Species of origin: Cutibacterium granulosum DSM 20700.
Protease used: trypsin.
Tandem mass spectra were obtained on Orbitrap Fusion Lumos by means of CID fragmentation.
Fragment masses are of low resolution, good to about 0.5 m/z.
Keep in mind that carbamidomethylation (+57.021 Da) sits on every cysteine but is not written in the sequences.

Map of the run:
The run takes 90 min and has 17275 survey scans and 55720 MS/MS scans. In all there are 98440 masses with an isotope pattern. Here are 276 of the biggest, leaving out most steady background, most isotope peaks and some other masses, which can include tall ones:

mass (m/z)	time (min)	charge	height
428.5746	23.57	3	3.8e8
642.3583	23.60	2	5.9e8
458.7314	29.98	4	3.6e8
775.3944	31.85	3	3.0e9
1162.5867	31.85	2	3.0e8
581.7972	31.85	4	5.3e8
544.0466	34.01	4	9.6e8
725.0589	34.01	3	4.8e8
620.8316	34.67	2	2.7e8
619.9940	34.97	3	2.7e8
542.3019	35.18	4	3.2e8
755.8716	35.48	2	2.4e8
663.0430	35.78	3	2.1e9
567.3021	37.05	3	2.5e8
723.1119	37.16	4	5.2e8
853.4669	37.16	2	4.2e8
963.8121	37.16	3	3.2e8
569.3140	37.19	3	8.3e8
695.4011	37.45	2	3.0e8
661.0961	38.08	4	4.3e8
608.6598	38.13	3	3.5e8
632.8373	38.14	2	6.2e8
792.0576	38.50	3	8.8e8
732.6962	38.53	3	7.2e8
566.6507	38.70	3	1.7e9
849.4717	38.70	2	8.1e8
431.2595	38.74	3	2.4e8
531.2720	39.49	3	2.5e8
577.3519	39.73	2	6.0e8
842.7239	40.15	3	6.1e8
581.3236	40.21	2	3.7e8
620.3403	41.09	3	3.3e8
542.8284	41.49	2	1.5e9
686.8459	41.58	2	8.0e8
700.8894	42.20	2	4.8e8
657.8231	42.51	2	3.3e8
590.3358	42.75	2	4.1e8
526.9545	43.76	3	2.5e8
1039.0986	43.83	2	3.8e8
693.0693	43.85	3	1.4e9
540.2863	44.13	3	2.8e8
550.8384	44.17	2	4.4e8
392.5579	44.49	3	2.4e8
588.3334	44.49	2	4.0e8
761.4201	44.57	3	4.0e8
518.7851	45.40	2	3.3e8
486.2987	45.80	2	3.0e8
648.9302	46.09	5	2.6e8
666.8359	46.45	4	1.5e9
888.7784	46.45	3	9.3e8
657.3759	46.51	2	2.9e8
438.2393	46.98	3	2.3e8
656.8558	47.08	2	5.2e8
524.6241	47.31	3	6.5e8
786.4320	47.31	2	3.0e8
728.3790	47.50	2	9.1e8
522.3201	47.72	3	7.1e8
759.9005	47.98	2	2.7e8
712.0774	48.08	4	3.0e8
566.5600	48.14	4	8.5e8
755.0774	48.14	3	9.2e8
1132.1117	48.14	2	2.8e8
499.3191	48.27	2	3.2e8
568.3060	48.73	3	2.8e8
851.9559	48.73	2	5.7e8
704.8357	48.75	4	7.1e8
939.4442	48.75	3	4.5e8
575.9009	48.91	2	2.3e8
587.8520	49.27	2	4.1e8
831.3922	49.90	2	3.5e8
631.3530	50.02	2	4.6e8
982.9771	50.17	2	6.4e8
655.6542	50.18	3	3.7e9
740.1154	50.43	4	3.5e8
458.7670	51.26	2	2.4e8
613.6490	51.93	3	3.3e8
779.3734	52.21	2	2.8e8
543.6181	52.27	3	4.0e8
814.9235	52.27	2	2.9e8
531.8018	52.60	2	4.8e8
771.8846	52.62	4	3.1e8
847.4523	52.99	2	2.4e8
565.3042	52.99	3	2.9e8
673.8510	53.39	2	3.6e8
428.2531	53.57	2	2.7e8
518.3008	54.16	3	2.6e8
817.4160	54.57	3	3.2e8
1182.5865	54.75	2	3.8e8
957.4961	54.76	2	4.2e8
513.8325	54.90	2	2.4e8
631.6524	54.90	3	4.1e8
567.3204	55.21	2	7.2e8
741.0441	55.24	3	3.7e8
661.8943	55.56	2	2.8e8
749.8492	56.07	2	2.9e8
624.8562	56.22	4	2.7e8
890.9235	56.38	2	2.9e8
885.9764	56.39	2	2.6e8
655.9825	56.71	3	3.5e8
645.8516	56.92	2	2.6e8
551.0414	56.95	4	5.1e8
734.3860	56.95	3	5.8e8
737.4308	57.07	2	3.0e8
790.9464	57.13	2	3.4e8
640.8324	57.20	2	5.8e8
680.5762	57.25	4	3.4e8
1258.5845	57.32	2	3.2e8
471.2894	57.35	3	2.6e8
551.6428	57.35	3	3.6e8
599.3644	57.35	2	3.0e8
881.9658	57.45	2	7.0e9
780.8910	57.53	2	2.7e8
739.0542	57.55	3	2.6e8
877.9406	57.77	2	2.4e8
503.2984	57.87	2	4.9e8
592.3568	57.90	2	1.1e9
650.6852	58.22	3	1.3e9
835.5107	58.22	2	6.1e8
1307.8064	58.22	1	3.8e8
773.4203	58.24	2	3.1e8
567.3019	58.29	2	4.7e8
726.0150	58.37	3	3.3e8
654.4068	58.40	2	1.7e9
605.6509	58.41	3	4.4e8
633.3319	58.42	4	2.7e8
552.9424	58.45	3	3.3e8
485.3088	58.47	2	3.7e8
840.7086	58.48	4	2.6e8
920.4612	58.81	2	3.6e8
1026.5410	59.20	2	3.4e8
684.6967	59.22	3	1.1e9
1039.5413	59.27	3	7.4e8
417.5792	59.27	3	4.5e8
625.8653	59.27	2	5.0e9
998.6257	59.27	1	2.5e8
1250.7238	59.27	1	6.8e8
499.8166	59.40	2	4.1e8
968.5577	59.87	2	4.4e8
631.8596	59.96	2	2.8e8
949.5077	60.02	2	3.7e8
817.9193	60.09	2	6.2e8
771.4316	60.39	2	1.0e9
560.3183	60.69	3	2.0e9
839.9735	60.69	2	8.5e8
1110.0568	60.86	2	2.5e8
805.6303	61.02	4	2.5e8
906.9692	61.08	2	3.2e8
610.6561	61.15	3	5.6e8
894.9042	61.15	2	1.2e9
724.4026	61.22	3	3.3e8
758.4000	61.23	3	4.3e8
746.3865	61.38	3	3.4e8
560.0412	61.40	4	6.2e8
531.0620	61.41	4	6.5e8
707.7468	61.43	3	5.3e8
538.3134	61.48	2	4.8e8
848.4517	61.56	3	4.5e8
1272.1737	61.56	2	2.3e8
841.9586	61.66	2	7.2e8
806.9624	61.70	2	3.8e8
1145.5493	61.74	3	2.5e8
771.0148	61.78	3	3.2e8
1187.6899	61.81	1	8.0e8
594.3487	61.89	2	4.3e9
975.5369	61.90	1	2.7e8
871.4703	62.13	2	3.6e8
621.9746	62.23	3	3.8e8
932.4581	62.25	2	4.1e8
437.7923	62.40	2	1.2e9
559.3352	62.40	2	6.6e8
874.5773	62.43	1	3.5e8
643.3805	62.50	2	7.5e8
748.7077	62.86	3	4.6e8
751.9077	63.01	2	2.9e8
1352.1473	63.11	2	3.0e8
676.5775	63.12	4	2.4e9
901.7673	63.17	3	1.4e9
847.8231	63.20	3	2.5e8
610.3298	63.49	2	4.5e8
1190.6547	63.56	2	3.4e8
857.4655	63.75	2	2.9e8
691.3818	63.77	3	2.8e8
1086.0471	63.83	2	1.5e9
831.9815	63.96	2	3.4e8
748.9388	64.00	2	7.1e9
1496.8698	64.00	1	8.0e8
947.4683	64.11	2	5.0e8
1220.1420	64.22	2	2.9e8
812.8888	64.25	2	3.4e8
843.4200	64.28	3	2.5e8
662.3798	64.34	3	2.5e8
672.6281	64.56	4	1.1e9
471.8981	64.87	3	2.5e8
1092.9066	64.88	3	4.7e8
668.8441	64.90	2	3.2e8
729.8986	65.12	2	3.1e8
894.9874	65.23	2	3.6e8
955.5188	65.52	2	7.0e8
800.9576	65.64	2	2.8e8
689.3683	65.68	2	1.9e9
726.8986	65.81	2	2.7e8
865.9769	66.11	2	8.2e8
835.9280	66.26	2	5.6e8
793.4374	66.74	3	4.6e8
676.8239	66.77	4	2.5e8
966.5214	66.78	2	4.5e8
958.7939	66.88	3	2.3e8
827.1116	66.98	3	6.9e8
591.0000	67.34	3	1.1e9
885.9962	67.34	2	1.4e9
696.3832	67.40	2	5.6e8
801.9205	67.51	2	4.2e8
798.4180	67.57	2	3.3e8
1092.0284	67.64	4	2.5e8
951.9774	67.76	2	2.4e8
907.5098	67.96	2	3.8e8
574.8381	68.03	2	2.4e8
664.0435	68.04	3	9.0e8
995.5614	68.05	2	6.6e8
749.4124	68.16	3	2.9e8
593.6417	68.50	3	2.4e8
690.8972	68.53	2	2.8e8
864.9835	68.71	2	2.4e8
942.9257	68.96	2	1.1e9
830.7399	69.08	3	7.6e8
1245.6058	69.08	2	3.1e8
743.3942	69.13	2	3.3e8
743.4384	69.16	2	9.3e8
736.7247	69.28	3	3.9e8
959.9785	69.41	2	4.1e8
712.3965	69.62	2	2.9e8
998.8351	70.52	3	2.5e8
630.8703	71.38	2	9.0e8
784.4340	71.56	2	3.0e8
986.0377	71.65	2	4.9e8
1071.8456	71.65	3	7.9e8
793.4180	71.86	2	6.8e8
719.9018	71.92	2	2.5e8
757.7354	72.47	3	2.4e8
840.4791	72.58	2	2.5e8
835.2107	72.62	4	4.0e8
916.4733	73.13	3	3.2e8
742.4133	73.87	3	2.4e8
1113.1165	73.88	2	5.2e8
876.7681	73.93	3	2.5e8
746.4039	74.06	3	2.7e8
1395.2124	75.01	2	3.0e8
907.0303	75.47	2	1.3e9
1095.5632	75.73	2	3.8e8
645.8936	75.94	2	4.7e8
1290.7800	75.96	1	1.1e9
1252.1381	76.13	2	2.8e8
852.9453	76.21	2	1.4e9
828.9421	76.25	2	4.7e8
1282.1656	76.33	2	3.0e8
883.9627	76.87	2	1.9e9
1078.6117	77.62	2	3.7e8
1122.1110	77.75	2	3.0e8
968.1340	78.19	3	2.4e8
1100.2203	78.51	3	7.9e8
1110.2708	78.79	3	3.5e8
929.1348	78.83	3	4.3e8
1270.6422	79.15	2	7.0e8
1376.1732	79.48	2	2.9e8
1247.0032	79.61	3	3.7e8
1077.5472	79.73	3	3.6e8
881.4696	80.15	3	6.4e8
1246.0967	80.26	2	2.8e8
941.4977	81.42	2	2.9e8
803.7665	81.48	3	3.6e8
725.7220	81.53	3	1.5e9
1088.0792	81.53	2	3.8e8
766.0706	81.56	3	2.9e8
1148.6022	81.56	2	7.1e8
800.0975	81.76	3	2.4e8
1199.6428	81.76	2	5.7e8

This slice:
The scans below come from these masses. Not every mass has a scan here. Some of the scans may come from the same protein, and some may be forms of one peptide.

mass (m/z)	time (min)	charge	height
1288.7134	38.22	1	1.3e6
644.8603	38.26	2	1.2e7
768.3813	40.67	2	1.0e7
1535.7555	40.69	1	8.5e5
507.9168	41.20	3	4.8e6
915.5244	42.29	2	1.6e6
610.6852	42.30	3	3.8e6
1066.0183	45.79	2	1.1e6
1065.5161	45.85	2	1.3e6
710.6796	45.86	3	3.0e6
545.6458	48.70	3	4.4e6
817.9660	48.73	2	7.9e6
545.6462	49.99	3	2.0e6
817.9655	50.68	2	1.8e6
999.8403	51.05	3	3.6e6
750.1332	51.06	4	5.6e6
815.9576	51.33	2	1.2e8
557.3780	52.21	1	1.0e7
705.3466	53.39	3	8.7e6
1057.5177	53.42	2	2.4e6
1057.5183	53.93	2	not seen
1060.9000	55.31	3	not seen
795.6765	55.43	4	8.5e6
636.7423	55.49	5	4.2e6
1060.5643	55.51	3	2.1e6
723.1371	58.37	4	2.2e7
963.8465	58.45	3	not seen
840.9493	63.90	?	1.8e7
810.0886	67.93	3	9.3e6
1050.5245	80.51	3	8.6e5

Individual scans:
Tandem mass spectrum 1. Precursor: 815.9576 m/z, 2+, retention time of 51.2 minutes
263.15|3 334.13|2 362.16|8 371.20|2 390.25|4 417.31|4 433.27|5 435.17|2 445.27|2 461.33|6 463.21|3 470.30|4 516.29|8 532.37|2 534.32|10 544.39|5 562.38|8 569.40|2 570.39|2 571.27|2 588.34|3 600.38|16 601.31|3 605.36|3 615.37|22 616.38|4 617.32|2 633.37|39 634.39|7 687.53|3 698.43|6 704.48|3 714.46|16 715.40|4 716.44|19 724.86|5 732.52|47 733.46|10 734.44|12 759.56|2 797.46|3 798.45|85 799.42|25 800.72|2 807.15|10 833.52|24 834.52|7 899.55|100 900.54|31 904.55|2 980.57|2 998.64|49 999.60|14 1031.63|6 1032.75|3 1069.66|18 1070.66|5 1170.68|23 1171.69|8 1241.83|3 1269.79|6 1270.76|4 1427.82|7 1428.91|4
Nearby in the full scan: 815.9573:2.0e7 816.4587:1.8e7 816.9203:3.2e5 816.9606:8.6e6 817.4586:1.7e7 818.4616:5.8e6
Annotated peaks: y4 (390.25) | y6 +PL (600.38) | y8 +PT (798.45) | y9 +T (899.55) | y10 +V (998.64) | y11 +A (1069.66) | y12 +T (1170.68) | y13 +V (1269.79) | y15²⁺ +VV (734.44) | b2 +YV (263.15) | b3 +V (362.16) | b4 +V (461.33) | b5 +T (562.38) | b6 +A (633.37) | b7 +V (732.52) | b8 +T (833.52) | b10 +PT (1031.63) | b12 +PL (1241.83) | b14 +GE (1427.82) | y10-H2O (980.57) | b5-H2O (544.39) | b6-H2O (615.37) | b7-H2O (714.46) | a4 (433.27) | a5 (534.32) | a6 (605.36) | a7 (704.48) | precursor-H2O²⁺ (807.15) | y6 isotope (601.31) | b6 isotope (634.39) | b7 isotope (733.46) | y8 isotope (799.42) | b8 isotope (834.52) | y9 isotope (900.54) | y10 isotope (999.60) | b10 isotope (1032.75) | y11 isotope (1070.66) | y12 isotope (1171.69) | b14 isotope (1428.91)
Candidate sequences:
1) YVVVTAVTPTPLGEGK, 99%
Source protein: Formate--tetrahydrofolate ligase (fhs, A0A9X5LTF9)

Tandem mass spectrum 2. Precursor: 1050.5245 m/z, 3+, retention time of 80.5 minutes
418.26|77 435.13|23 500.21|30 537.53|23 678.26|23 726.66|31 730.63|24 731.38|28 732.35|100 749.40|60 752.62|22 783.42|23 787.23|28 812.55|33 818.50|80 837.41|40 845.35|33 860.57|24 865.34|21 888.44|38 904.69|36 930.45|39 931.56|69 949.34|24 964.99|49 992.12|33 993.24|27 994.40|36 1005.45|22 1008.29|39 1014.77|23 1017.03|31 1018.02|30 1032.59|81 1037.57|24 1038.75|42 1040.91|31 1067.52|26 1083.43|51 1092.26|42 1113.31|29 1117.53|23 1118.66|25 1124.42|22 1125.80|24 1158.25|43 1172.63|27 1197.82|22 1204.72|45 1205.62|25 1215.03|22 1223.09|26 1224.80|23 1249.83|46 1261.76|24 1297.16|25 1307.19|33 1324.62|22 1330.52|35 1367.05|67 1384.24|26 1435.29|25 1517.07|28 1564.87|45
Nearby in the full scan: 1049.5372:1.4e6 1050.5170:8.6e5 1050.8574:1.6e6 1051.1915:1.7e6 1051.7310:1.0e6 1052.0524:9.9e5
Annotated peaks: y3 +DQR (418.26) | y7 (818.50) | y8 +L (931.56) | y9 +W (1117.53) | y10 +S (1204.72) | y16²⁺ (930.45) | b19²⁺ (1017.03) | b25²⁺ (1367.05) | y14²⁺ or b16²⁺ (845.35) | y10 isotope (1205.62)
Candidate sequences:
1) AEVDHQIATDPLLGEVAWSWLTDALDQR, 90%
Source protein: DUF3000 domain-containing protein (H641_01201, U1FF64)

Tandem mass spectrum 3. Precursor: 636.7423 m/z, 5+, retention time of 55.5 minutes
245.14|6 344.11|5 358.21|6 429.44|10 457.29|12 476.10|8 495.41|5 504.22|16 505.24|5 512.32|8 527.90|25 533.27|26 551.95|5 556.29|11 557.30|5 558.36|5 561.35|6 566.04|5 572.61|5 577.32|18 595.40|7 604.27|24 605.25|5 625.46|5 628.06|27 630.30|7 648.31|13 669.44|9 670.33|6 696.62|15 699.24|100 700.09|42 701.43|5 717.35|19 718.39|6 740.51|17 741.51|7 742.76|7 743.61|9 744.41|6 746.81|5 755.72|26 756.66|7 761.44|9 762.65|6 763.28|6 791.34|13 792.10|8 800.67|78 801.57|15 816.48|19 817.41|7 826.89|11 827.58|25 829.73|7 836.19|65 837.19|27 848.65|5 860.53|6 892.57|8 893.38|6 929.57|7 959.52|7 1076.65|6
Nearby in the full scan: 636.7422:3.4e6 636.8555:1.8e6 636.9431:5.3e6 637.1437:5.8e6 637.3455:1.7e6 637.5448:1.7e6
Annotated peaks: y15²⁺ (800.67) | y16²⁺ +A (836.19) | b5 (561.35) | b14²⁺ (755.72) | b16²⁺ +AD (848.65) | y4-H2O (512.32) | y16-H2O²⁺ (826.89) | a5 (533.27) | b13²⁺ or y13²⁺ (699.24) | b15²⁺ or y15-H2O²⁺ (791.34)
Candidate sequences:
1) YKVVAGKPLPPDMLADSPEDVLAGADNLRK, 90%
Source protein: Formate--tetrahydrofolate ligase (fhs, A0A9X5LTF9)

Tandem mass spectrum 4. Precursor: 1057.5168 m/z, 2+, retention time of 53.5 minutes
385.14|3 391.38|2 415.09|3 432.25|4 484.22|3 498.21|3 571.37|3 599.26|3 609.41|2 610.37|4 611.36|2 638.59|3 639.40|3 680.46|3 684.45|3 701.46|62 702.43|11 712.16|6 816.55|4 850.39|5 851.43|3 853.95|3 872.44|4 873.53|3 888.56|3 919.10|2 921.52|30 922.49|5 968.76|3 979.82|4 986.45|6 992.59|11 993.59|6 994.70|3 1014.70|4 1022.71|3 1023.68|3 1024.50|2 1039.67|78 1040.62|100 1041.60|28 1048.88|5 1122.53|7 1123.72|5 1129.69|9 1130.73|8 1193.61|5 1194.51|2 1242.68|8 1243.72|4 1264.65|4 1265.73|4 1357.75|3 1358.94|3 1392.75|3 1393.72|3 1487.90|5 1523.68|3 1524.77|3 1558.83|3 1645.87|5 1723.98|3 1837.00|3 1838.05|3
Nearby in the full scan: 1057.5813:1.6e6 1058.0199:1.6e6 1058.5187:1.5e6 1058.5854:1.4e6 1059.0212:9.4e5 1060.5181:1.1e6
Annotated peaks: y3 +IMK (391.38) | y8 (850.39) | y9 +A (921.52) | y10 +A (992.59) | y11 +H (1129.69) | y12 +L (1242.68) | y13 +D (1357.75) | b9 (872.44) | b11 +LH (1122.53) | b12 +A (1193.61) | b13 +A (1264.65) | b15 +GA (1392.75) | b16 +M (1523.68) | b18 +TV (1723.98) | b19 +I (1837.00) | b7-H2O (610.37) | y8 isotope (851.43) | b9 isotope (873.53) | y9 isotope (922.49) | y10 isotope (993.59) | b11 isotope (1123.72) | b12 isotope (1194.51) | y12 isotope (1243.72) | b13 isotope (1265.73) | y13 isotope (1358.94) | b16 isotope (1524.77) | b19 isotope (1838.05)
Candidate sequences:
1) SGEPVSAEDLHAAGAMTVIMK, 99%
Source protein: Formate--tetrahydrofolate ligase (fhs, A0A9X5LTF9)

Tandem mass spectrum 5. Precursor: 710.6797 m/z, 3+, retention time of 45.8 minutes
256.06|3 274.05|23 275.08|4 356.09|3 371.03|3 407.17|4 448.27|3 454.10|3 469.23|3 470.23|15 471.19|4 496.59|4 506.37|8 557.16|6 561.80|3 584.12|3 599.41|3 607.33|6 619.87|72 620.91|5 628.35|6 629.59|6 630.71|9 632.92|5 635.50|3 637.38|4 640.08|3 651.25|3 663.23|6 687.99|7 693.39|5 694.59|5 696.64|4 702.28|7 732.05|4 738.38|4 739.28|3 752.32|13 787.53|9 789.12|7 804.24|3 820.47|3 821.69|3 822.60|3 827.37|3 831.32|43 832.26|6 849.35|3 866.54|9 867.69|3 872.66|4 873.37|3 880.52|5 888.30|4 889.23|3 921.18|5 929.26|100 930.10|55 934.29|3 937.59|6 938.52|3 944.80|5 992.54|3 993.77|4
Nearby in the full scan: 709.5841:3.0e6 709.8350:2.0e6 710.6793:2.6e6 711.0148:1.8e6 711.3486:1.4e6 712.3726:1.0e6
Against scan 4, the neutral mass is about 16.00 Da heavier. Shifted by that mass: that scan's y3 to 407.17, y8 to 866.54, y9 to 937.59.
Annotated peaks: y3 +IM(+15.99)K (407.17) | y4 +V (506.37) | y5 +T (607.33) | y6 +M (738.38) | y8 +GA (866.54) | y9 +A (937.59) | y14²⁺ (752.32) | y15²⁺ +A (787.53) | y16²⁺ +S (831.32) | y17²⁺ +V (880.52) | y18²⁺ +P (929.26) | y18³⁺ (619.87) | b3 +SGE (274.05) | b5 +PV (470.23) | b6 +S (557.16) | b7 +A (628.35) | b5 isotope (471.19) | y8 isotope (867.69) | y9 isotope (938.52)
Candidate sequences:
1) SGEPVSAEDLHAAGAMTVIM(+15.99)K, 98%
Source protein: Formate--tetrahydrofolate ligase (fhs, A0A9X5LTF9)

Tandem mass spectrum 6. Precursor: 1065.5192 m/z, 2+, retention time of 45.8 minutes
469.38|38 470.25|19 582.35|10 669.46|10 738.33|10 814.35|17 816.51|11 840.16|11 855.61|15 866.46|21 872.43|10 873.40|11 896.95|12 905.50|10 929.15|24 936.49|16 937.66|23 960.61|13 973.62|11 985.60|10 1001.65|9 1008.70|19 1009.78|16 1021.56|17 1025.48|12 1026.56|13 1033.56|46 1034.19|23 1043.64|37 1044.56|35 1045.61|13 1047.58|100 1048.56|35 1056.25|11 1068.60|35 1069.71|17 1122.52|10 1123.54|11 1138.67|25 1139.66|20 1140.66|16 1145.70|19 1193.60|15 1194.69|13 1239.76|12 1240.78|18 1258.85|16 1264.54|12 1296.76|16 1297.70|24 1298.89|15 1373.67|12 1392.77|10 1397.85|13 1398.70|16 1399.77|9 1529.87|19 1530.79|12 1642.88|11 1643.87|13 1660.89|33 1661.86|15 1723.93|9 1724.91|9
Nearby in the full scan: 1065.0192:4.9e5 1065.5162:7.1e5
Same neutral mass as scan 5, at another charge and at about the same time. Recurring here: scan 5's y6, y8, y9 and y18²⁺.
Annotated peaks: y6 (738.33) | y8 +GA (866.46) | y9 +A (937.66) | y10 +A (1008.70) | y11 +H (1145.70) | y12 +L (1258.85) | y13 +D (1373.67) | y16 +SAE (1660.89) | y18²⁺ +PV (929.15) | b9 (872.43) | b10 +L (985.60) | b11 +H (1122.52) | b12 +A (1193.60) | b13 +A (1264.54) | b15 +GA (1392.77) | b18 +MTV (1723.93) | y12-H2O (1240.78) | y16-H2O (1642.88) | y16-NH3 (1643.87) | b12 isotope (1194.69) | y16 isotope (1661.86) | b18 isotope (1724.91)
Candidate sequences:
1) SGEPVSAEDLHAAGAMTVIM(+15.99)K, 70%
2) SGEPVSAEDLHAAGAM(+15.99)TVIMK, 30%
Too few site-determining ions to place the modification firmly.
Source protein: Formate--tetrahydrofolate ligase (fhs, A0A9X5LTF9)

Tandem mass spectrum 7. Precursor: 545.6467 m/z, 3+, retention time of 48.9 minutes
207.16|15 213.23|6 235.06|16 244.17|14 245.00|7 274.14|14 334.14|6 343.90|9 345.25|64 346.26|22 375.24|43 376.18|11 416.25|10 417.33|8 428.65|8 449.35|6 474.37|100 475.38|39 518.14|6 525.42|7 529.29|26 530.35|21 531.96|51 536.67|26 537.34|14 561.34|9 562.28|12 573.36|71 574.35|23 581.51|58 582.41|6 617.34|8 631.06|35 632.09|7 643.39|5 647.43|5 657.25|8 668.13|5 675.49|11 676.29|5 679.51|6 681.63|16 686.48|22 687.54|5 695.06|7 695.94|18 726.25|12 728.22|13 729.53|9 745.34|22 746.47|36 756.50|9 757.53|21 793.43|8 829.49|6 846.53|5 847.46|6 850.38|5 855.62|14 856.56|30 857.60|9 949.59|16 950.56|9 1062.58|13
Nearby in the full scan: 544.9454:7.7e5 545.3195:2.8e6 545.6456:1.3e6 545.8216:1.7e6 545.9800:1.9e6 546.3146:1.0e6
Annotated peaks: y2 +VR (274.14) | y3 +T (375.24) | y4 +V (474.37) | y5 +V (573.36) | y6 +L (686.48) | y6²⁺ (343.90) | y8 +AV (856.56) | b9 (850.38) | b10 +V (949.59) | b11 +L (1062.58) | b11²⁺ (531.96) | b12²⁺ +V (581.51) | b13²⁺ +V (631.06) | b14²⁺ +T (681.63) | y11-H2O²⁺ (561.34) | y3 isotope (376.18) | y5 isotope (574.35) | y6 isotope (687.54) | y8 isotope (857.60) | b10 isotope (950.56)
Candidate sequences:
1) TSGLHPDAAVLVVTVR, 99%
Source protein: Formate--tetrahydrofolate ligase (fhs, A0A9X5LTF9)

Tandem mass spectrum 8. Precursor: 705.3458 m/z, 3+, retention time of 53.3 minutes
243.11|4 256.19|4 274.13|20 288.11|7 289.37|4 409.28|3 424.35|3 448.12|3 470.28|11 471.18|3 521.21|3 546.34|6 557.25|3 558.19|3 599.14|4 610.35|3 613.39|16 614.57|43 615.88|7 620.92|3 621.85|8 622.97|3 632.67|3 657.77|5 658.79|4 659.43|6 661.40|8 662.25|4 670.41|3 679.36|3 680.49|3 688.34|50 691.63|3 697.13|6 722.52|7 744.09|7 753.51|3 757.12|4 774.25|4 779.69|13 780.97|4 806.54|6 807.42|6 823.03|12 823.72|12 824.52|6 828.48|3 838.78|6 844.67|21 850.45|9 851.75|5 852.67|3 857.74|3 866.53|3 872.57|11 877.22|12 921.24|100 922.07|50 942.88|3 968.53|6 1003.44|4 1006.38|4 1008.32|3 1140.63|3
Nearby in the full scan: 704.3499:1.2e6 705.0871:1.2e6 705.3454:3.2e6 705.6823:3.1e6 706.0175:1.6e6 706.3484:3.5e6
Relative to scan 5, this peptide measures about 16.00 Da lighter. Shared peaks include that scan's b3, b5 and b6. Shifted by that mass, divided by the ion's charge: scan 5's y6 to 722.52, y8 to 850.45, y14²⁺ to 744.09, y15²⁺ to 779.69, y16²⁺ to 823.03.
Annotated peaks: y6 (722.52) | y8 +GA (850.45) | y12²⁺ (621.85) | y13²⁺ +D (679.36) | y14²⁺ +E (744.09) | y15²⁺ +A (779.69) | y16²⁺ +S (823.03) | y18²⁺ +PV (921.24) | y18³⁺ (614.57) | b3 +SGE (274.13) | b5 +PV (470.28) | b6 +S (557.25) | b14²⁺ (661.40) | b3-H2O (256.19) | b7-H2O (610.35) | y17²⁺ or b9 (872.57) | b5 isotope (471.18)
Candidate sequences:
1) SGEPVSAEDLHAAGAMTVIMK, 99%
Source protein: Formate--tetrahydrofolate ligase (fhs, A0A9X5LTF9)

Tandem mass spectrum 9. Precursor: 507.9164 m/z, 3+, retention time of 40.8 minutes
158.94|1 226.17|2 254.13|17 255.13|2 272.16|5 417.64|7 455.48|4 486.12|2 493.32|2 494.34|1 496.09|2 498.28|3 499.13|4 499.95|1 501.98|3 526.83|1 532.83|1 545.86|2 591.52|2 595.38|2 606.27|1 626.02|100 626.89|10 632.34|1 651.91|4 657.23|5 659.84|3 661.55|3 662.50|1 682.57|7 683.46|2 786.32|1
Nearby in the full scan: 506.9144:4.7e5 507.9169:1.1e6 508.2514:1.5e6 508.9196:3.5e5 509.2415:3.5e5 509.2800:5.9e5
Annotated peaks: y5 (661.55) | y10²⁺ (626.02) | y10³⁺ (417.64) | y11²⁺ +I (682.57) | y11³⁺ (455.48) | b3 +ASI (272.16) | b5 +PE (498.28) | b9²⁺ (496.09) | b3-H2O (254.13) | precursor-H2O³⁺ (501.98) | y5 isotope (662.50)
Candidate sequences:
1) ASIPESYLEHYGR, 90%
Source protein: Formate--tetrahydrofolate ligase (fhs, A0A9X5LTF9)

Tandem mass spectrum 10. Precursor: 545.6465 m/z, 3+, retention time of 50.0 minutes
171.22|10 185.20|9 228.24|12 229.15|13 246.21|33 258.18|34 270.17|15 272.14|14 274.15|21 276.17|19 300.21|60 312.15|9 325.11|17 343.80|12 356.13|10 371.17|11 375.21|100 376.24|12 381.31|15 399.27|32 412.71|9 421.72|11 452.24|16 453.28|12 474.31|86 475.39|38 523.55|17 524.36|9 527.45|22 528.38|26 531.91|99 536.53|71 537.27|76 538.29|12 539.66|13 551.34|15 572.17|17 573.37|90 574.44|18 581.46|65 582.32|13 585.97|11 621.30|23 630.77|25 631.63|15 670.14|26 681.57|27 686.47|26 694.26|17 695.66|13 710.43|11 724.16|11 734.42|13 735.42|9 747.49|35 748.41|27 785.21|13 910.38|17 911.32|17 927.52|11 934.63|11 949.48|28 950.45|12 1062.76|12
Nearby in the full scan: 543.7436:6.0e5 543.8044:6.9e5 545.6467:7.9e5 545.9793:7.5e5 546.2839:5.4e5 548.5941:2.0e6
Same precursor as scan 7. The peaks in common include that scan's b13²⁺, b14²⁺, y2, y3, y4, y5, y6 and y6²⁺.
Annotated peaks: y2 +VR (274.15) | y3 +T (375.21) | y4 +V (474.31) | y5 +V (573.37) | y6 +L (686.47) | y6²⁺ (343.80) | y9 +AAV (927.52) | y13²⁺ (695.66) | y14²⁺ +G (724.16) | b3 +TSG (246.21) | b10 (949.48) | b11²⁺ +L (531.91) | b12²⁺ +V (581.46) | b13²⁺ +V (630.77) | b14²⁺ +T (681.57) | b8-H2O²⁺ (381.31) | precursor-H2O³⁺ (539.66) | y3 isotope (376.24) | y5 isotope (574.44) | b10 isotope (950.45)
Candidate sequences:
1) TSGLHPDAAVLVVTVR, 99%
Source protein: Formate--tetrahydrofolate ligase (fhs, A0A9X5LTF9)

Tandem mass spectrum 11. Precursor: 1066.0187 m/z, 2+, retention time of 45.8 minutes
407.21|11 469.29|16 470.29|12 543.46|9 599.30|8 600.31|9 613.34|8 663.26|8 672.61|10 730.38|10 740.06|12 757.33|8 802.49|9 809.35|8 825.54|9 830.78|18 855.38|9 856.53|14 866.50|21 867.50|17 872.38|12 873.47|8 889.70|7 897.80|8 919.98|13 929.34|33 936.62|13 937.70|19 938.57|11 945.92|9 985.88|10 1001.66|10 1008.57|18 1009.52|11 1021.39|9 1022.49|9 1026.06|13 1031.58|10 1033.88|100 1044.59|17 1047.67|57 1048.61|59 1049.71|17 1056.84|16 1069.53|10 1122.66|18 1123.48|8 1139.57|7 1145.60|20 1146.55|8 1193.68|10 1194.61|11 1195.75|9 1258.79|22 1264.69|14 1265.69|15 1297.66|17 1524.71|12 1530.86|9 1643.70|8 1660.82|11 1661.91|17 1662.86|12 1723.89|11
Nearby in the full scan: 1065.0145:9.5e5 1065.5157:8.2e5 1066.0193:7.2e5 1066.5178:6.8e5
Annotated peaks: y3 +IM(+15.99)K (407.21) | y8 (866.50) | y9 +A (937.70) | y10 +A (1008.57) | y11 +H (1145.60) | y12 +L (1258.79) | y16 (1660.82) | y18²⁺ +PV (929.34) | b5 (470.29) | b8 +SAE (757.33) | b9 +D (872.38) | b11 +LH (1122.66) | b12 +A (1193.68) | b13 +A (1264.69) | b18 (1723.89) | a7 (600.31) | precursor-H2O²⁺ (1056.84) | b9 isotope (873.47) | y9 isotope (938.57) | y10 isotope (1009.52) | b11 isotope (1123.48) | y11 isotope (1146.55)
Candidate sequences:
1) SGEPVSAEDLHAAGAMTVIM(+15.99)K selected as M+1, 85%
2) SGEPVSAEDLHAAGAM(+15.99)TVIMK selected as M+1, 15%
Too few site-determining ions to place the modification firmly.
Source protein: Formate--tetrahydrofolate ligase (fhs, A0A9X5LTF9)

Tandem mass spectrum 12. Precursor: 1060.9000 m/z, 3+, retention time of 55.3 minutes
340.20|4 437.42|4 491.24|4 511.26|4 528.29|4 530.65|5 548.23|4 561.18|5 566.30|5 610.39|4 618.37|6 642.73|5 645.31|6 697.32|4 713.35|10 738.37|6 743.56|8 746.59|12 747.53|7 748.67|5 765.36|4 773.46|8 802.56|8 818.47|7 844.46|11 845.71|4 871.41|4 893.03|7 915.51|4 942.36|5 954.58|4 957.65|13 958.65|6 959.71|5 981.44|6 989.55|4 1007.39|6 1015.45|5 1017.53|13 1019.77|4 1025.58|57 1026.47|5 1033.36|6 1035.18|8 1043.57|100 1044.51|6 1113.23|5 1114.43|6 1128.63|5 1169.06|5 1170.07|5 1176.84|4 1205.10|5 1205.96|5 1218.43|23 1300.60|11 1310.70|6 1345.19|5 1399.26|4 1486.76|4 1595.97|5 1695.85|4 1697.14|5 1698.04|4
Annotated peaks: y5 (645.31) | y7 +GA (773.46) | y8 +A (844.46) | y9 +L (957.65) | y12 +EDV (1300.60) | y19²⁺ (1015.45) | b6 (618.37) | b7 +K (746.59) | b16 (1695.85) | a10 (1025.58) | b7 isotope (747.53) | y9 isotope (958.65)
Candidate sequences:
1) YKVVAGKPLPPDMLADSPEDVLAGADNLRK selected as M+1, 80%
2) YKVVAGKPLPPDMLADSPEDVLAGADN(+0.98)LRK, 10%
The extra dalton could be deamidation or an isotope peak.
Source protein: Formate--tetrahydrofolate ligase (fhs, A0A9X5LTF9)

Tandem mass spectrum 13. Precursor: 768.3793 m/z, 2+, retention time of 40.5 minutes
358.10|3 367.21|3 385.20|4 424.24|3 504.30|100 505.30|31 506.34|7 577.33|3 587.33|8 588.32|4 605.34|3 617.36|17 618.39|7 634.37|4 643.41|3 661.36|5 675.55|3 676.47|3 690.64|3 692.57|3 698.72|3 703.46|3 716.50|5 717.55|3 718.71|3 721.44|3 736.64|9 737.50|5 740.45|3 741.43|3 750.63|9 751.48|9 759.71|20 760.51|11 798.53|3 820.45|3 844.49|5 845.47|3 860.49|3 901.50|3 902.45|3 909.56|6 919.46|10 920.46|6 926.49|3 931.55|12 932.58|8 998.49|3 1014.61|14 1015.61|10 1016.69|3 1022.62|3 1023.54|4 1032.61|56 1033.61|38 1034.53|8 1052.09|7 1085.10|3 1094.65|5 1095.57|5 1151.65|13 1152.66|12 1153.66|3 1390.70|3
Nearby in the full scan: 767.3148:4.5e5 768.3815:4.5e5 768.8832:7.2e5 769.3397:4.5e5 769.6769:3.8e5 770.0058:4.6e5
Annotated peaks: y4 (504.30) | y5 +L (617.36) | y6 +V (716.50) | y7 +Q (844.49) | y8 +S (931.55) | y9 +Y (1094.65) | y10 +G (1151.65) | b6 (385.20) | b8 +GY (605.34) | b10 +SQ (820.45) | b11 +V (919.46) | b12 +L (1032.61) | b6-H2O (367.21) | b7-H2O (424.24) | b8-H2O (587.33) | b11-H2O (901.50) | b12-H2O (1014.61) | a8 (577.33) | precursor-H2O²⁺ (759.71) | y4 isotope (505.30) | b8-H2O isotope (588.32) | y5 isotope (618.39) | y7 isotope (845.47) | b11 isotope (920.46) | y8 isotope (932.58) | b12-H2O isotope (1015.61) | b12 isotope (1033.61) | y10 isotope (1152.66)
Candidate sequences:
1) GGAAGAGYSQVLPMEK, 99%
Source protein: Formate--tetrahydrofolate ligase (fhs, A0A9X5LTF9)

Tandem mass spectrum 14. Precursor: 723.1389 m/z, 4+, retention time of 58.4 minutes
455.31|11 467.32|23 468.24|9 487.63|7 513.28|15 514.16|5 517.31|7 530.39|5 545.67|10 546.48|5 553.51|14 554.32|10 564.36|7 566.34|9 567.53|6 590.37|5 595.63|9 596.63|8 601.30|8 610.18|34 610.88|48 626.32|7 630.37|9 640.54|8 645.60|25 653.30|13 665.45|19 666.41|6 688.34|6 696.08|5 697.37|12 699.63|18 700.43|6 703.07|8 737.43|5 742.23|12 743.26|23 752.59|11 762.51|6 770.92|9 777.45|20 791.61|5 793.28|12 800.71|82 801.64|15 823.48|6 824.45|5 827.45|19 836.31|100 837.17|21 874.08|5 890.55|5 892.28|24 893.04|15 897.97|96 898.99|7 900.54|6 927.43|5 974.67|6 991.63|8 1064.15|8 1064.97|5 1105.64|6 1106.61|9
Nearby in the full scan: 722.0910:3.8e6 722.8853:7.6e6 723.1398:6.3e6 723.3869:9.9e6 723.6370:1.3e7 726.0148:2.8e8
Annotated peaks: y4 (530.39) | y13²⁺ (699.63) | y14²⁺ +S (743.26) | y15²⁺ +D (800.71) | y16²⁺ +A (836.31) | y17³⁺ +L (595.63) | y20²⁺ +PDM (1064.15) | y26³⁺ (897.97) | b5 (455.31) | b7 +PL (665.45) | b8 +P (762.51) | b10 +PD (974.67) | b11 +M (1105.64) | b11²⁺ (553.51) | b12²⁺ +L (610.18) | b14²⁺ +AD (703.07) | y4-NH3 (513.28) | b13²⁺ or y5 (645.60) | y4-NH3 isotope (514.16) | b7 isotope (666.41)
Candidate sequences:
1) VVAGKPLPPDMLADSPEDVLAGADNLRK selected as M+1, 85%
Source protein: Formate--tetrahydrofolate ligase (fhs, A0A9X5LTF9)

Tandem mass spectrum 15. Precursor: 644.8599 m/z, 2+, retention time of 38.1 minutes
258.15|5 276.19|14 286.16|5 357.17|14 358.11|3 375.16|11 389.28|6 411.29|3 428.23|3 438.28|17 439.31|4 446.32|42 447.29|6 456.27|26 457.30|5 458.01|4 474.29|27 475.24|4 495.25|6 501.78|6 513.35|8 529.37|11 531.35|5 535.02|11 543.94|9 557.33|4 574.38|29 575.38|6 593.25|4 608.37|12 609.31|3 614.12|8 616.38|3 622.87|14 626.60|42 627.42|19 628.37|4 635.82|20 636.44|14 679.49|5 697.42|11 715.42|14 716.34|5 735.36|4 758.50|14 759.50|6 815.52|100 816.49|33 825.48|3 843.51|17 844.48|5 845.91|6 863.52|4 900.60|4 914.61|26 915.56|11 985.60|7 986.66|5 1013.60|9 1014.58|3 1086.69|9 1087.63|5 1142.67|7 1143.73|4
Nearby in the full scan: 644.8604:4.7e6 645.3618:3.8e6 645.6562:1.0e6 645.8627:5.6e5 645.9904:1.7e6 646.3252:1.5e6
Annotated peaks: y3 +LEK (389.28) | y4 +G (446.32) | y5 +Q (574.38) | y7 +LA (758.50) | y8 +G (815.52) | y9 +V (914.61) | y9²⁺ (458.01) | y11 +TA (1086.69) | y11²⁺ (543.94) | b4 (375.16) | b5 +V (474.29) | b6 +G (531.35) | b8 +LA (715.42) | b9 +Q (843.51) | b10 +G (900.60) | b11 +L (1013.60) | b12 +E (1142.67) | y2-H2O (258.15) | y4-H2O (428.23) | y5-NH3 (557.33) | y11-H2O²⁺ (535.02) | b3-H2O (286.16) | b4-H2O (357.17) | b5-H2O (456.27) | b6-H2O (513.35) | b8-H2O (697.42) | b9-H2O (825.48) | a7 (616.38) | y2 or a3 (276.19) | precursor-H2O²⁺ (635.82) | b4-H2O isotope (358.11) | y4 isotope (447.29) | b5 isotope (475.24) | y5 isotope (575.38) | b8 isotope (716.34) | y7 isotope (759.50) | y8 isotope (816.49) | b9 isotope (844.48) | y9 isotope (915.56) | b11 isotope (1014.58) | y11 isotope (1087.63) | b12 isotope (1143.73)
Candidate sequences:
1) TTTAVGLAQGLEK, 99%
Source protein: Formate--tetrahydrofolate ligase (fhs, A0A9X5LTF9)

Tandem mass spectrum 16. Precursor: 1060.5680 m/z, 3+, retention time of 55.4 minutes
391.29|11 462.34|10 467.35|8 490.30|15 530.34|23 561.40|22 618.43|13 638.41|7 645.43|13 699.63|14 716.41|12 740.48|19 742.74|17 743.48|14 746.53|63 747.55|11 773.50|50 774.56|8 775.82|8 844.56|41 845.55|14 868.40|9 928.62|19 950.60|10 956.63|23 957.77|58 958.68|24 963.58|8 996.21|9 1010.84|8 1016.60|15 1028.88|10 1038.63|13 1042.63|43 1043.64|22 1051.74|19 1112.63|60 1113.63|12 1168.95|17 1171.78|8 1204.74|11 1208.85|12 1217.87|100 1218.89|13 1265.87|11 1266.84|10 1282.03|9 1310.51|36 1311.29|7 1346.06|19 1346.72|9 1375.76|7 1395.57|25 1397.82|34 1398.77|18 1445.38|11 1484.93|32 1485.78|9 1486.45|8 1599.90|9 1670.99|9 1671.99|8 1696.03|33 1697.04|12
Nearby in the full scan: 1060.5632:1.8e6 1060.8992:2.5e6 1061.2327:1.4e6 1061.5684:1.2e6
Annotated peaks: y4 (530.34) | y5 +D (645.43) | y6 +A (716.41) | y7 +G (773.50) | y8 +A (844.56) | y11 +DVL (1171.78) | y13 +PE (1397.82) | y14 +S (1484.93) | y15 +D (1599.90) | y16 +A (1670.99) | y23²⁺ (1217.87) | y24²⁺ +K (1282.03) | y25²⁺ +G (1310.51) | y26²⁺ +A (1346.06) | y27²⁺ +V (1395.57) | y28³⁺ +V (963.58) | b3 +YKV (391.29) | b4 +V (490.30) | b5 +A (561.40) | b6 +G (618.43) | b7 +K (746.53) | b9 +PL (956.63) | b12 +PPD (1265.87) | b16 (1696.03) | y10-H2O (1038.63) | y23-H2O²⁺ (1208.85) | b19-H2O²⁺ (996.21) | a4 (462.34) | a9 (928.62) | y9 or y18²⁺ (957.77) | b22²⁺ or y22²⁺ (1168.95) | b7 isotope (747.55) | y7 isotope (774.56) | y8 isotope (845.55) | b12 isotope (1266.84) | y13 isotope (1398.77) | y14 isotope (1485.78) | y16 isotope (1671.99) | b16 isotope (1697.04)
Candidate sequences:
1) YKVVAGKPLPPDMLADSPEDVLAGADNLRK, 99%
Source protein: Formate--tetrahydrofolate ligase (fhs, A0A9X5LTF9)

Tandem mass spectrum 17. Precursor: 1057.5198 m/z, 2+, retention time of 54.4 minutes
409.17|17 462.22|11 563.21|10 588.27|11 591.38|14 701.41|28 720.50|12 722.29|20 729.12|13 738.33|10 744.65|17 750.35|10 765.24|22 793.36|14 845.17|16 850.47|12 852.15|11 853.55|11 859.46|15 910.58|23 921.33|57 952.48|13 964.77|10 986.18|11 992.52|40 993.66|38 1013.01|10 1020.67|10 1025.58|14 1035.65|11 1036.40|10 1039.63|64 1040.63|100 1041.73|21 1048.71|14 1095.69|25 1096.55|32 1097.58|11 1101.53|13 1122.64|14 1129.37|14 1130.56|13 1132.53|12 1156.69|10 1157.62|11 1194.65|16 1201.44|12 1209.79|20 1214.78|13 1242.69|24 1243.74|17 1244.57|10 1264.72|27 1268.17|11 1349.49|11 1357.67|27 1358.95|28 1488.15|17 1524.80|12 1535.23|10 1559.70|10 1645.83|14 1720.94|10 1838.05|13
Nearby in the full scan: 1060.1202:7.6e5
The same precursor as scan 4. The peaks in common include scan 4's b11, b13, y8, y9, y10, y11, y12 and y13.
Annotated peaks: y5 (591.38) | y6 +M (722.29) | y7 +A (793.36) | y8 +G (850.47) | y9 +A (921.33) | y10 +A (992.52) | y11 +H (1129.37) | y12 +L (1242.69) | y13 +D (1357.67) | b11 (1122.64) | b13 +AA (1264.72) | precursor-H2O²⁺ (1048.71) | y12 isotope (1243.74)
Candidate sequences:
1) SGEPVSAEDLHAAGAMTVIMK, 90%
Source protein: Formate--tetrahydrofolate ligase (fhs, A0A9X5LTF9)

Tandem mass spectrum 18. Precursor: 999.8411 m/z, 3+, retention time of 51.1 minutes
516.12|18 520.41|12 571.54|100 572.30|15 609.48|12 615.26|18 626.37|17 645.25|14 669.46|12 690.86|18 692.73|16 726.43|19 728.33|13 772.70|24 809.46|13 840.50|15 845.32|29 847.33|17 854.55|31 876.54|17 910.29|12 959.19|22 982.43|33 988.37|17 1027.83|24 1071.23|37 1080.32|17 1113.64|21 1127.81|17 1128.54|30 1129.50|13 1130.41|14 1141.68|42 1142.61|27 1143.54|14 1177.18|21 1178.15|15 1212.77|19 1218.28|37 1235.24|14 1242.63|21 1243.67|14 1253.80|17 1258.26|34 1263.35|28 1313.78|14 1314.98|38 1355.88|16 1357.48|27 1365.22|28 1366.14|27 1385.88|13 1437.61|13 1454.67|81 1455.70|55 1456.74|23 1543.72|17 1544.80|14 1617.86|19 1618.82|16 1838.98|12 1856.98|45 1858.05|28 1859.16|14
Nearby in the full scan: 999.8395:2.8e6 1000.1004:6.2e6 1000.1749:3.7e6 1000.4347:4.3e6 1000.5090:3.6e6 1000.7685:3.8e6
Annotated peaks: y4 (516.12) | y9 (1141.68) | y9²⁺ (571.54) | y17²⁺ (959.19) | y18²⁺ +H (1027.83) | y19²⁺ +S (1071.23) | y20²⁺ +L (1127.81) | y21²⁺ +V (1177.18) | y22²⁺ +A (1212.77) | y23²⁺ +T (1263.35) | b8 (645.25) | b20 (1856.98) | b27²⁺ (1355.88) | b9-H2O (726.43) | b20-H2O (1838.98) | y11 or y24²⁺ (1313.78) | y9 isotope (1142.61) | b20 isotope (1858.05)
Candidate sequences:
1) AAAGTTTAVLSHSFGQIAGDPEENRVELR, 90%
Source protein: DUF3000 domain-containing protein (H641_01201, U1FF64)

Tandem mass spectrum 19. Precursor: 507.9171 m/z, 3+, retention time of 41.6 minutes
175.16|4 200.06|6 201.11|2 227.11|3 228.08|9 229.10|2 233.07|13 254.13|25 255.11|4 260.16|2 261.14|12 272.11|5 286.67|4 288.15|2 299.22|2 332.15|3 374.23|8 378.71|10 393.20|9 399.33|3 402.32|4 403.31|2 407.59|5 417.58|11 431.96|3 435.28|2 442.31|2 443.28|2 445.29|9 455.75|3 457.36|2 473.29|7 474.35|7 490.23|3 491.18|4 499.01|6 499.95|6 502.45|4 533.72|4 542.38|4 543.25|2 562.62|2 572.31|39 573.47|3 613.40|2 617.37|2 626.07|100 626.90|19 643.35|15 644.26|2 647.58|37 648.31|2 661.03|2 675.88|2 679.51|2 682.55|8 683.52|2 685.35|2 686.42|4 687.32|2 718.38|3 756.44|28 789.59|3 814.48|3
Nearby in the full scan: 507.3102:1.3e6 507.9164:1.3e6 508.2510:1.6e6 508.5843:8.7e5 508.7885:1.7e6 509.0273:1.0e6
Same precursor as scan 9. Shared peaks include scan 9's b3, y10²⁺, y10³⁺ and y11²⁺.
Annotated peaks: y1 +R (175.16) | y10²⁺ (626.07) | y10³⁺ (417.58) | y11²⁺ +I (682.55) | b3 +ASI (272.11) | y5-H2O (643.35) | y6-H2O (756.44) | y6-H2O²⁺ (378.71) | b3-H2O (254.13) | y5-H2O isotope (644.26)
Candidate sequences:
1) ASIPESYLEHYGR, 80%
Source protein: Formate--tetrahydrofolate ligase (fhs, A0A9X5LTF9), if the peptide is right

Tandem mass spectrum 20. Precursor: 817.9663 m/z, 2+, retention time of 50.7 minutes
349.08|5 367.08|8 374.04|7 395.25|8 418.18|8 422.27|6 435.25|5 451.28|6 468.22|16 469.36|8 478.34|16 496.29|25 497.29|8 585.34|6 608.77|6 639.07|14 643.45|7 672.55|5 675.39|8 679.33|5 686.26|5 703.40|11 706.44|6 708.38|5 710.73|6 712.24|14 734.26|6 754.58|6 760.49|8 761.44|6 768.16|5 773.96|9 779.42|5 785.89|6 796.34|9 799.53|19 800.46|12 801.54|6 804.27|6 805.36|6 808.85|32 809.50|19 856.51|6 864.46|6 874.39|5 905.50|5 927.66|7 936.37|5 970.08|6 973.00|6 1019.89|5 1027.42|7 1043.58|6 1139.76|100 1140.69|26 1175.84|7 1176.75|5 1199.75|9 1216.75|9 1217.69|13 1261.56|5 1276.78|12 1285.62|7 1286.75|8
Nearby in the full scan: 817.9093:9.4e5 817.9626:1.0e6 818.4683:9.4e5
Annotated peaks: y8 (856.51) | y9 +A (927.66) | y11 +PD (1139.76) | y12 +H (1276.78) | y12²⁺ (639.07) | b5 (496.29) | b7 +PD (708.38) | b8 +A (779.42) | b5-H2O (478.34) | a5 (468.22) | precursor-H2O²⁺ (808.85) | b5 isotope (497.29) | y11 isotope (1140.69)
Candidate sequences:
1) TSGLHPDAAVLVVTVR, 90%
Source protein: Formate--tetrahydrofolate ligase (fhs, A0A9X5LTF9)

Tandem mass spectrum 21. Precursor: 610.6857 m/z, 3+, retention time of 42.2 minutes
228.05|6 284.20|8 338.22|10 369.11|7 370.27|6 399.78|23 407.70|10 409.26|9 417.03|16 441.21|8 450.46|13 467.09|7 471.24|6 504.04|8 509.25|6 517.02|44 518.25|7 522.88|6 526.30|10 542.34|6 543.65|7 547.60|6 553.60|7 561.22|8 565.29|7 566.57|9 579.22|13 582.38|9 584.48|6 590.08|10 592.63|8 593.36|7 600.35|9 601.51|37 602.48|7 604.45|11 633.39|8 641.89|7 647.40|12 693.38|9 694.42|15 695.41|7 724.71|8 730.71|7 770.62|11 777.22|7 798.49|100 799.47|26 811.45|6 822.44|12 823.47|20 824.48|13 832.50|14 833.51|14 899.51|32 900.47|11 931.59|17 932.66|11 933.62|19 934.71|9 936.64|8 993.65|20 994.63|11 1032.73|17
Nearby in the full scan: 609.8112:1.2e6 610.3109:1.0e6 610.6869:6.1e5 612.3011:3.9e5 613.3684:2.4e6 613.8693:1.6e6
Compared with scan 1, this peptide measures about 199.13 Da heavier. The peaks in common include that scan's y6, y8 and y9. Shifted by that mass: that scan's b3 to 561.22 (b5 here), b6 to 832.50 (b8 here), b7 to 931.59 (b9 here), b8 to 1032.73 (b10 here).
Annotated peaks: y6 (600.35) | y8 +PT (798.49) | y8²⁺ (399.78) | y9 +T (899.51) | y9²⁺ (450.46) | b5 (561.22) | b8 +VTA (832.50) | b8²⁺ (417.03) | b9 +V (931.59) | b10 +T (1032.73) | b10²⁺ (517.02) | b11²⁺ +P (565.29) | y6-H2O (582.38) | y11-H2O²⁺ (526.30) | y8 isotope (799.47) | y9 isotope (900.47) | b9 isotope (932.66)
Candidate sequences:
1) AKYVVVTAVTPTPLGEGK, 90%
Source protein: Formate--tetrahydrofolate ligase (fhs, A0A9X5LTF9)

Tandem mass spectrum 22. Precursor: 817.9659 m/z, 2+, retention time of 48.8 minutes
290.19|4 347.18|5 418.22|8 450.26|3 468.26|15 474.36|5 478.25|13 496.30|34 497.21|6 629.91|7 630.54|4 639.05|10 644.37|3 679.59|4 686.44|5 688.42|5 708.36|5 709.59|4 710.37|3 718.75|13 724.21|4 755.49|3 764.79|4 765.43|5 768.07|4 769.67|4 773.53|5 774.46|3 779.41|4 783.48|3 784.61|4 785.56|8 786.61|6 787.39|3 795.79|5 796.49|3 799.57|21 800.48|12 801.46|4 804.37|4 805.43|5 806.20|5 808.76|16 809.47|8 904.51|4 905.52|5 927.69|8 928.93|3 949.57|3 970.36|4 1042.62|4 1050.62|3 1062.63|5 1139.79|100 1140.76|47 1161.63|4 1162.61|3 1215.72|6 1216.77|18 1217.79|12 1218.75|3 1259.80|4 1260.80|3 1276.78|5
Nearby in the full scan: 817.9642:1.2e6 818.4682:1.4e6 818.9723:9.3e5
Same neutral mass as scan 10, at another charge. Shared peaks include that scan's b10, y4 and y9.
Annotated peaks: y4 (474.36) | y7 +VLV (785.56) | y9 +AA (927.69) | y10 +D (1042.62) | y11 +P (1139.79) | y12 +H (1276.78) | y12²⁺ (639.05) | b5 (496.30) | b7 +PD (708.36) | b8 +A (779.41) | b10 +AV (949.57) | b11 +L (1062.63) | b12 +V (1161.63) | y12-NH3 (1259.80) | b5-H2O (478.25) | a5 (468.26) | precursor-H2O²⁺ (808.76) | b5 isotope (497.21) | y11 isotope (1140.76) | b12 isotope (1162.61)
Candidate sequences:
1) TSGLHPDAAVLVVTVR, 99%
Source protein: Formate--tetrahydrofolate ligase (fhs, A0A9X5LTF9)

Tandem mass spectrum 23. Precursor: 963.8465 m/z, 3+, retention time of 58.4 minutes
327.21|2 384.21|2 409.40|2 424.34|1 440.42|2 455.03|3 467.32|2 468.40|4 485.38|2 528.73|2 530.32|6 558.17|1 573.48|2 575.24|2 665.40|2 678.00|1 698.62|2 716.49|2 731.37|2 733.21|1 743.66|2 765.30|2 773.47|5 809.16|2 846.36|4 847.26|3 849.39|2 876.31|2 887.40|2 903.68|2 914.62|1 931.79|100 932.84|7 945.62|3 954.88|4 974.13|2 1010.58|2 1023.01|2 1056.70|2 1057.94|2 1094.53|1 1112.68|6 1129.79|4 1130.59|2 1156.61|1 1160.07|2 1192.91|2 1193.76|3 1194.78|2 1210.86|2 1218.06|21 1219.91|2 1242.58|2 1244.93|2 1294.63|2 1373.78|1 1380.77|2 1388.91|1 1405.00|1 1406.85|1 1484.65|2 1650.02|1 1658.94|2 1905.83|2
Annotated peaks: y4 (530.32) | y6 +AD (716.49) | y7 +G (773.47) | y21²⁺ (1112.68) | y23²⁺ +PL (1218.06) | b4 (327.21) | b7 +KPL (665.40) | y13-NH3 (1380.77)
Candidate sequences:
1) VVAGKPLPPDMLADSPEDVLAGADNLRK selected as M+1, 90%
Source protein: Formate--tetrahydrofolate ligase (fhs, A0A9X5LTF9)

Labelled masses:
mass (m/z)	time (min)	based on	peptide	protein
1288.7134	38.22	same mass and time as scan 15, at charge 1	TTTAVGLAQGLEK	fhs
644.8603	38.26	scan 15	TTTAVGLAQGLEK	fhs
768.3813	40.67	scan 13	GGAAGAGYSQVLPMEK	fhs
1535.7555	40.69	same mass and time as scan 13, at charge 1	GGAAGAGYSQVLPMEK	fhs
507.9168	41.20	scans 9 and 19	ASIPESYLEHYGR	fhs
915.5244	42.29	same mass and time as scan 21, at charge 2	AKYVVVTAVTPTPLGEGK	fhs
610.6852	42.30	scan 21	AKYVVVTAVTPTPLGEGK	fhs
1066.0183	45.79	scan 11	SGEPVSAEDLHAAGAMTVIM(+15.99)K selected as M+1 (site uncertain)	fhs
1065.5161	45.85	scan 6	SGEPVSAEDLHAAGAMTVIM(+15.99)K (site uncertain)	fhs
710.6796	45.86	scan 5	SGEPVSAEDLHAAGAMTVIM(+15.99)K	fhs
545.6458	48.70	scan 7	TSGLHPDAAVLVVTVR	fhs
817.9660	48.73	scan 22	TSGLHPDAAVLVVTVR	fhs
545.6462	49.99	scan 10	TSGLHPDAAVLVVTVR	fhs
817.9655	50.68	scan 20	TSGLHPDAAVLVVTVR	fhs
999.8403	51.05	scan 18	AAAGTTTAVLSHSFGQIAGDPEENRVELR	DUF3000 domain-containing protein (U1FF64)
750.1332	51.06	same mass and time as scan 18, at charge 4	AAAGTTTAVLSHSFGQIAGDPEENRVELR	DUF3000 domain-containing protein (U1FF64)
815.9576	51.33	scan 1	YVVVTAVTPTPLGEGK	fhs
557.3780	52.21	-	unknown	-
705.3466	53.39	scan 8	SGEPVSAEDLHAAGAMTVIMK	fhs
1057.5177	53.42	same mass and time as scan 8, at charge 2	SGEPVSAEDLHAAGAMTVIMK	fhs
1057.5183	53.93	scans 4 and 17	SGEPVSAEDLHAAGAMTVIMK	fhs
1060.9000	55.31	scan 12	YKVVAGKPLPPDMLADSPEDVLAGADNLRK selected as M+1 (uncertain)	fhs
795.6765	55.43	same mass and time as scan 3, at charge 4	YKVVAGKPLPPDMLADSPEDVLAGADNLRK	fhs
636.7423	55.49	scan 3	YKVVAGKPLPPDMLADSPEDVLAGADNLRK	fhs
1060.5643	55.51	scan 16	YKVVAGKPLPPDMLADSPEDVLAGADNLRK	fhs
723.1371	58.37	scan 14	VVAGKPLPPDMLADSPEDVLAGADNLRK selected as M+1	fhs
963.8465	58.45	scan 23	VVAGKPLPPDMLADSPEDVLAGADNLRK selected as M+1	fhs
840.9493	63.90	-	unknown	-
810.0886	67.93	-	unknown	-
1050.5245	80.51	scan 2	AEVDHQIATDPLLGEVAWSWLTDALDQR	DUF3000 domain-containing protein (U1FF64)

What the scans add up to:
- Scans 1, 3, 4, 5, 6, 7, 8, 9, 10, 11, 12, 13, 14, 15, 16, 17, 20, 21, 22 and 23: 9 peptides of Formate--tetrahydrofolate ligase (fhs, A0A9X5LTF9). These scans cover residues 25-37, 56-86, 108-123, 231-251, 319-334 and 343-372 of its 565 residues. Scan 19 may belong here too.
- Scans 2 and 18: 2 peptides of DUF3000 domain-containing protein (H641_01201, U1FF64). These scans cover residues 84-111 and 117-145 of its 191 residues.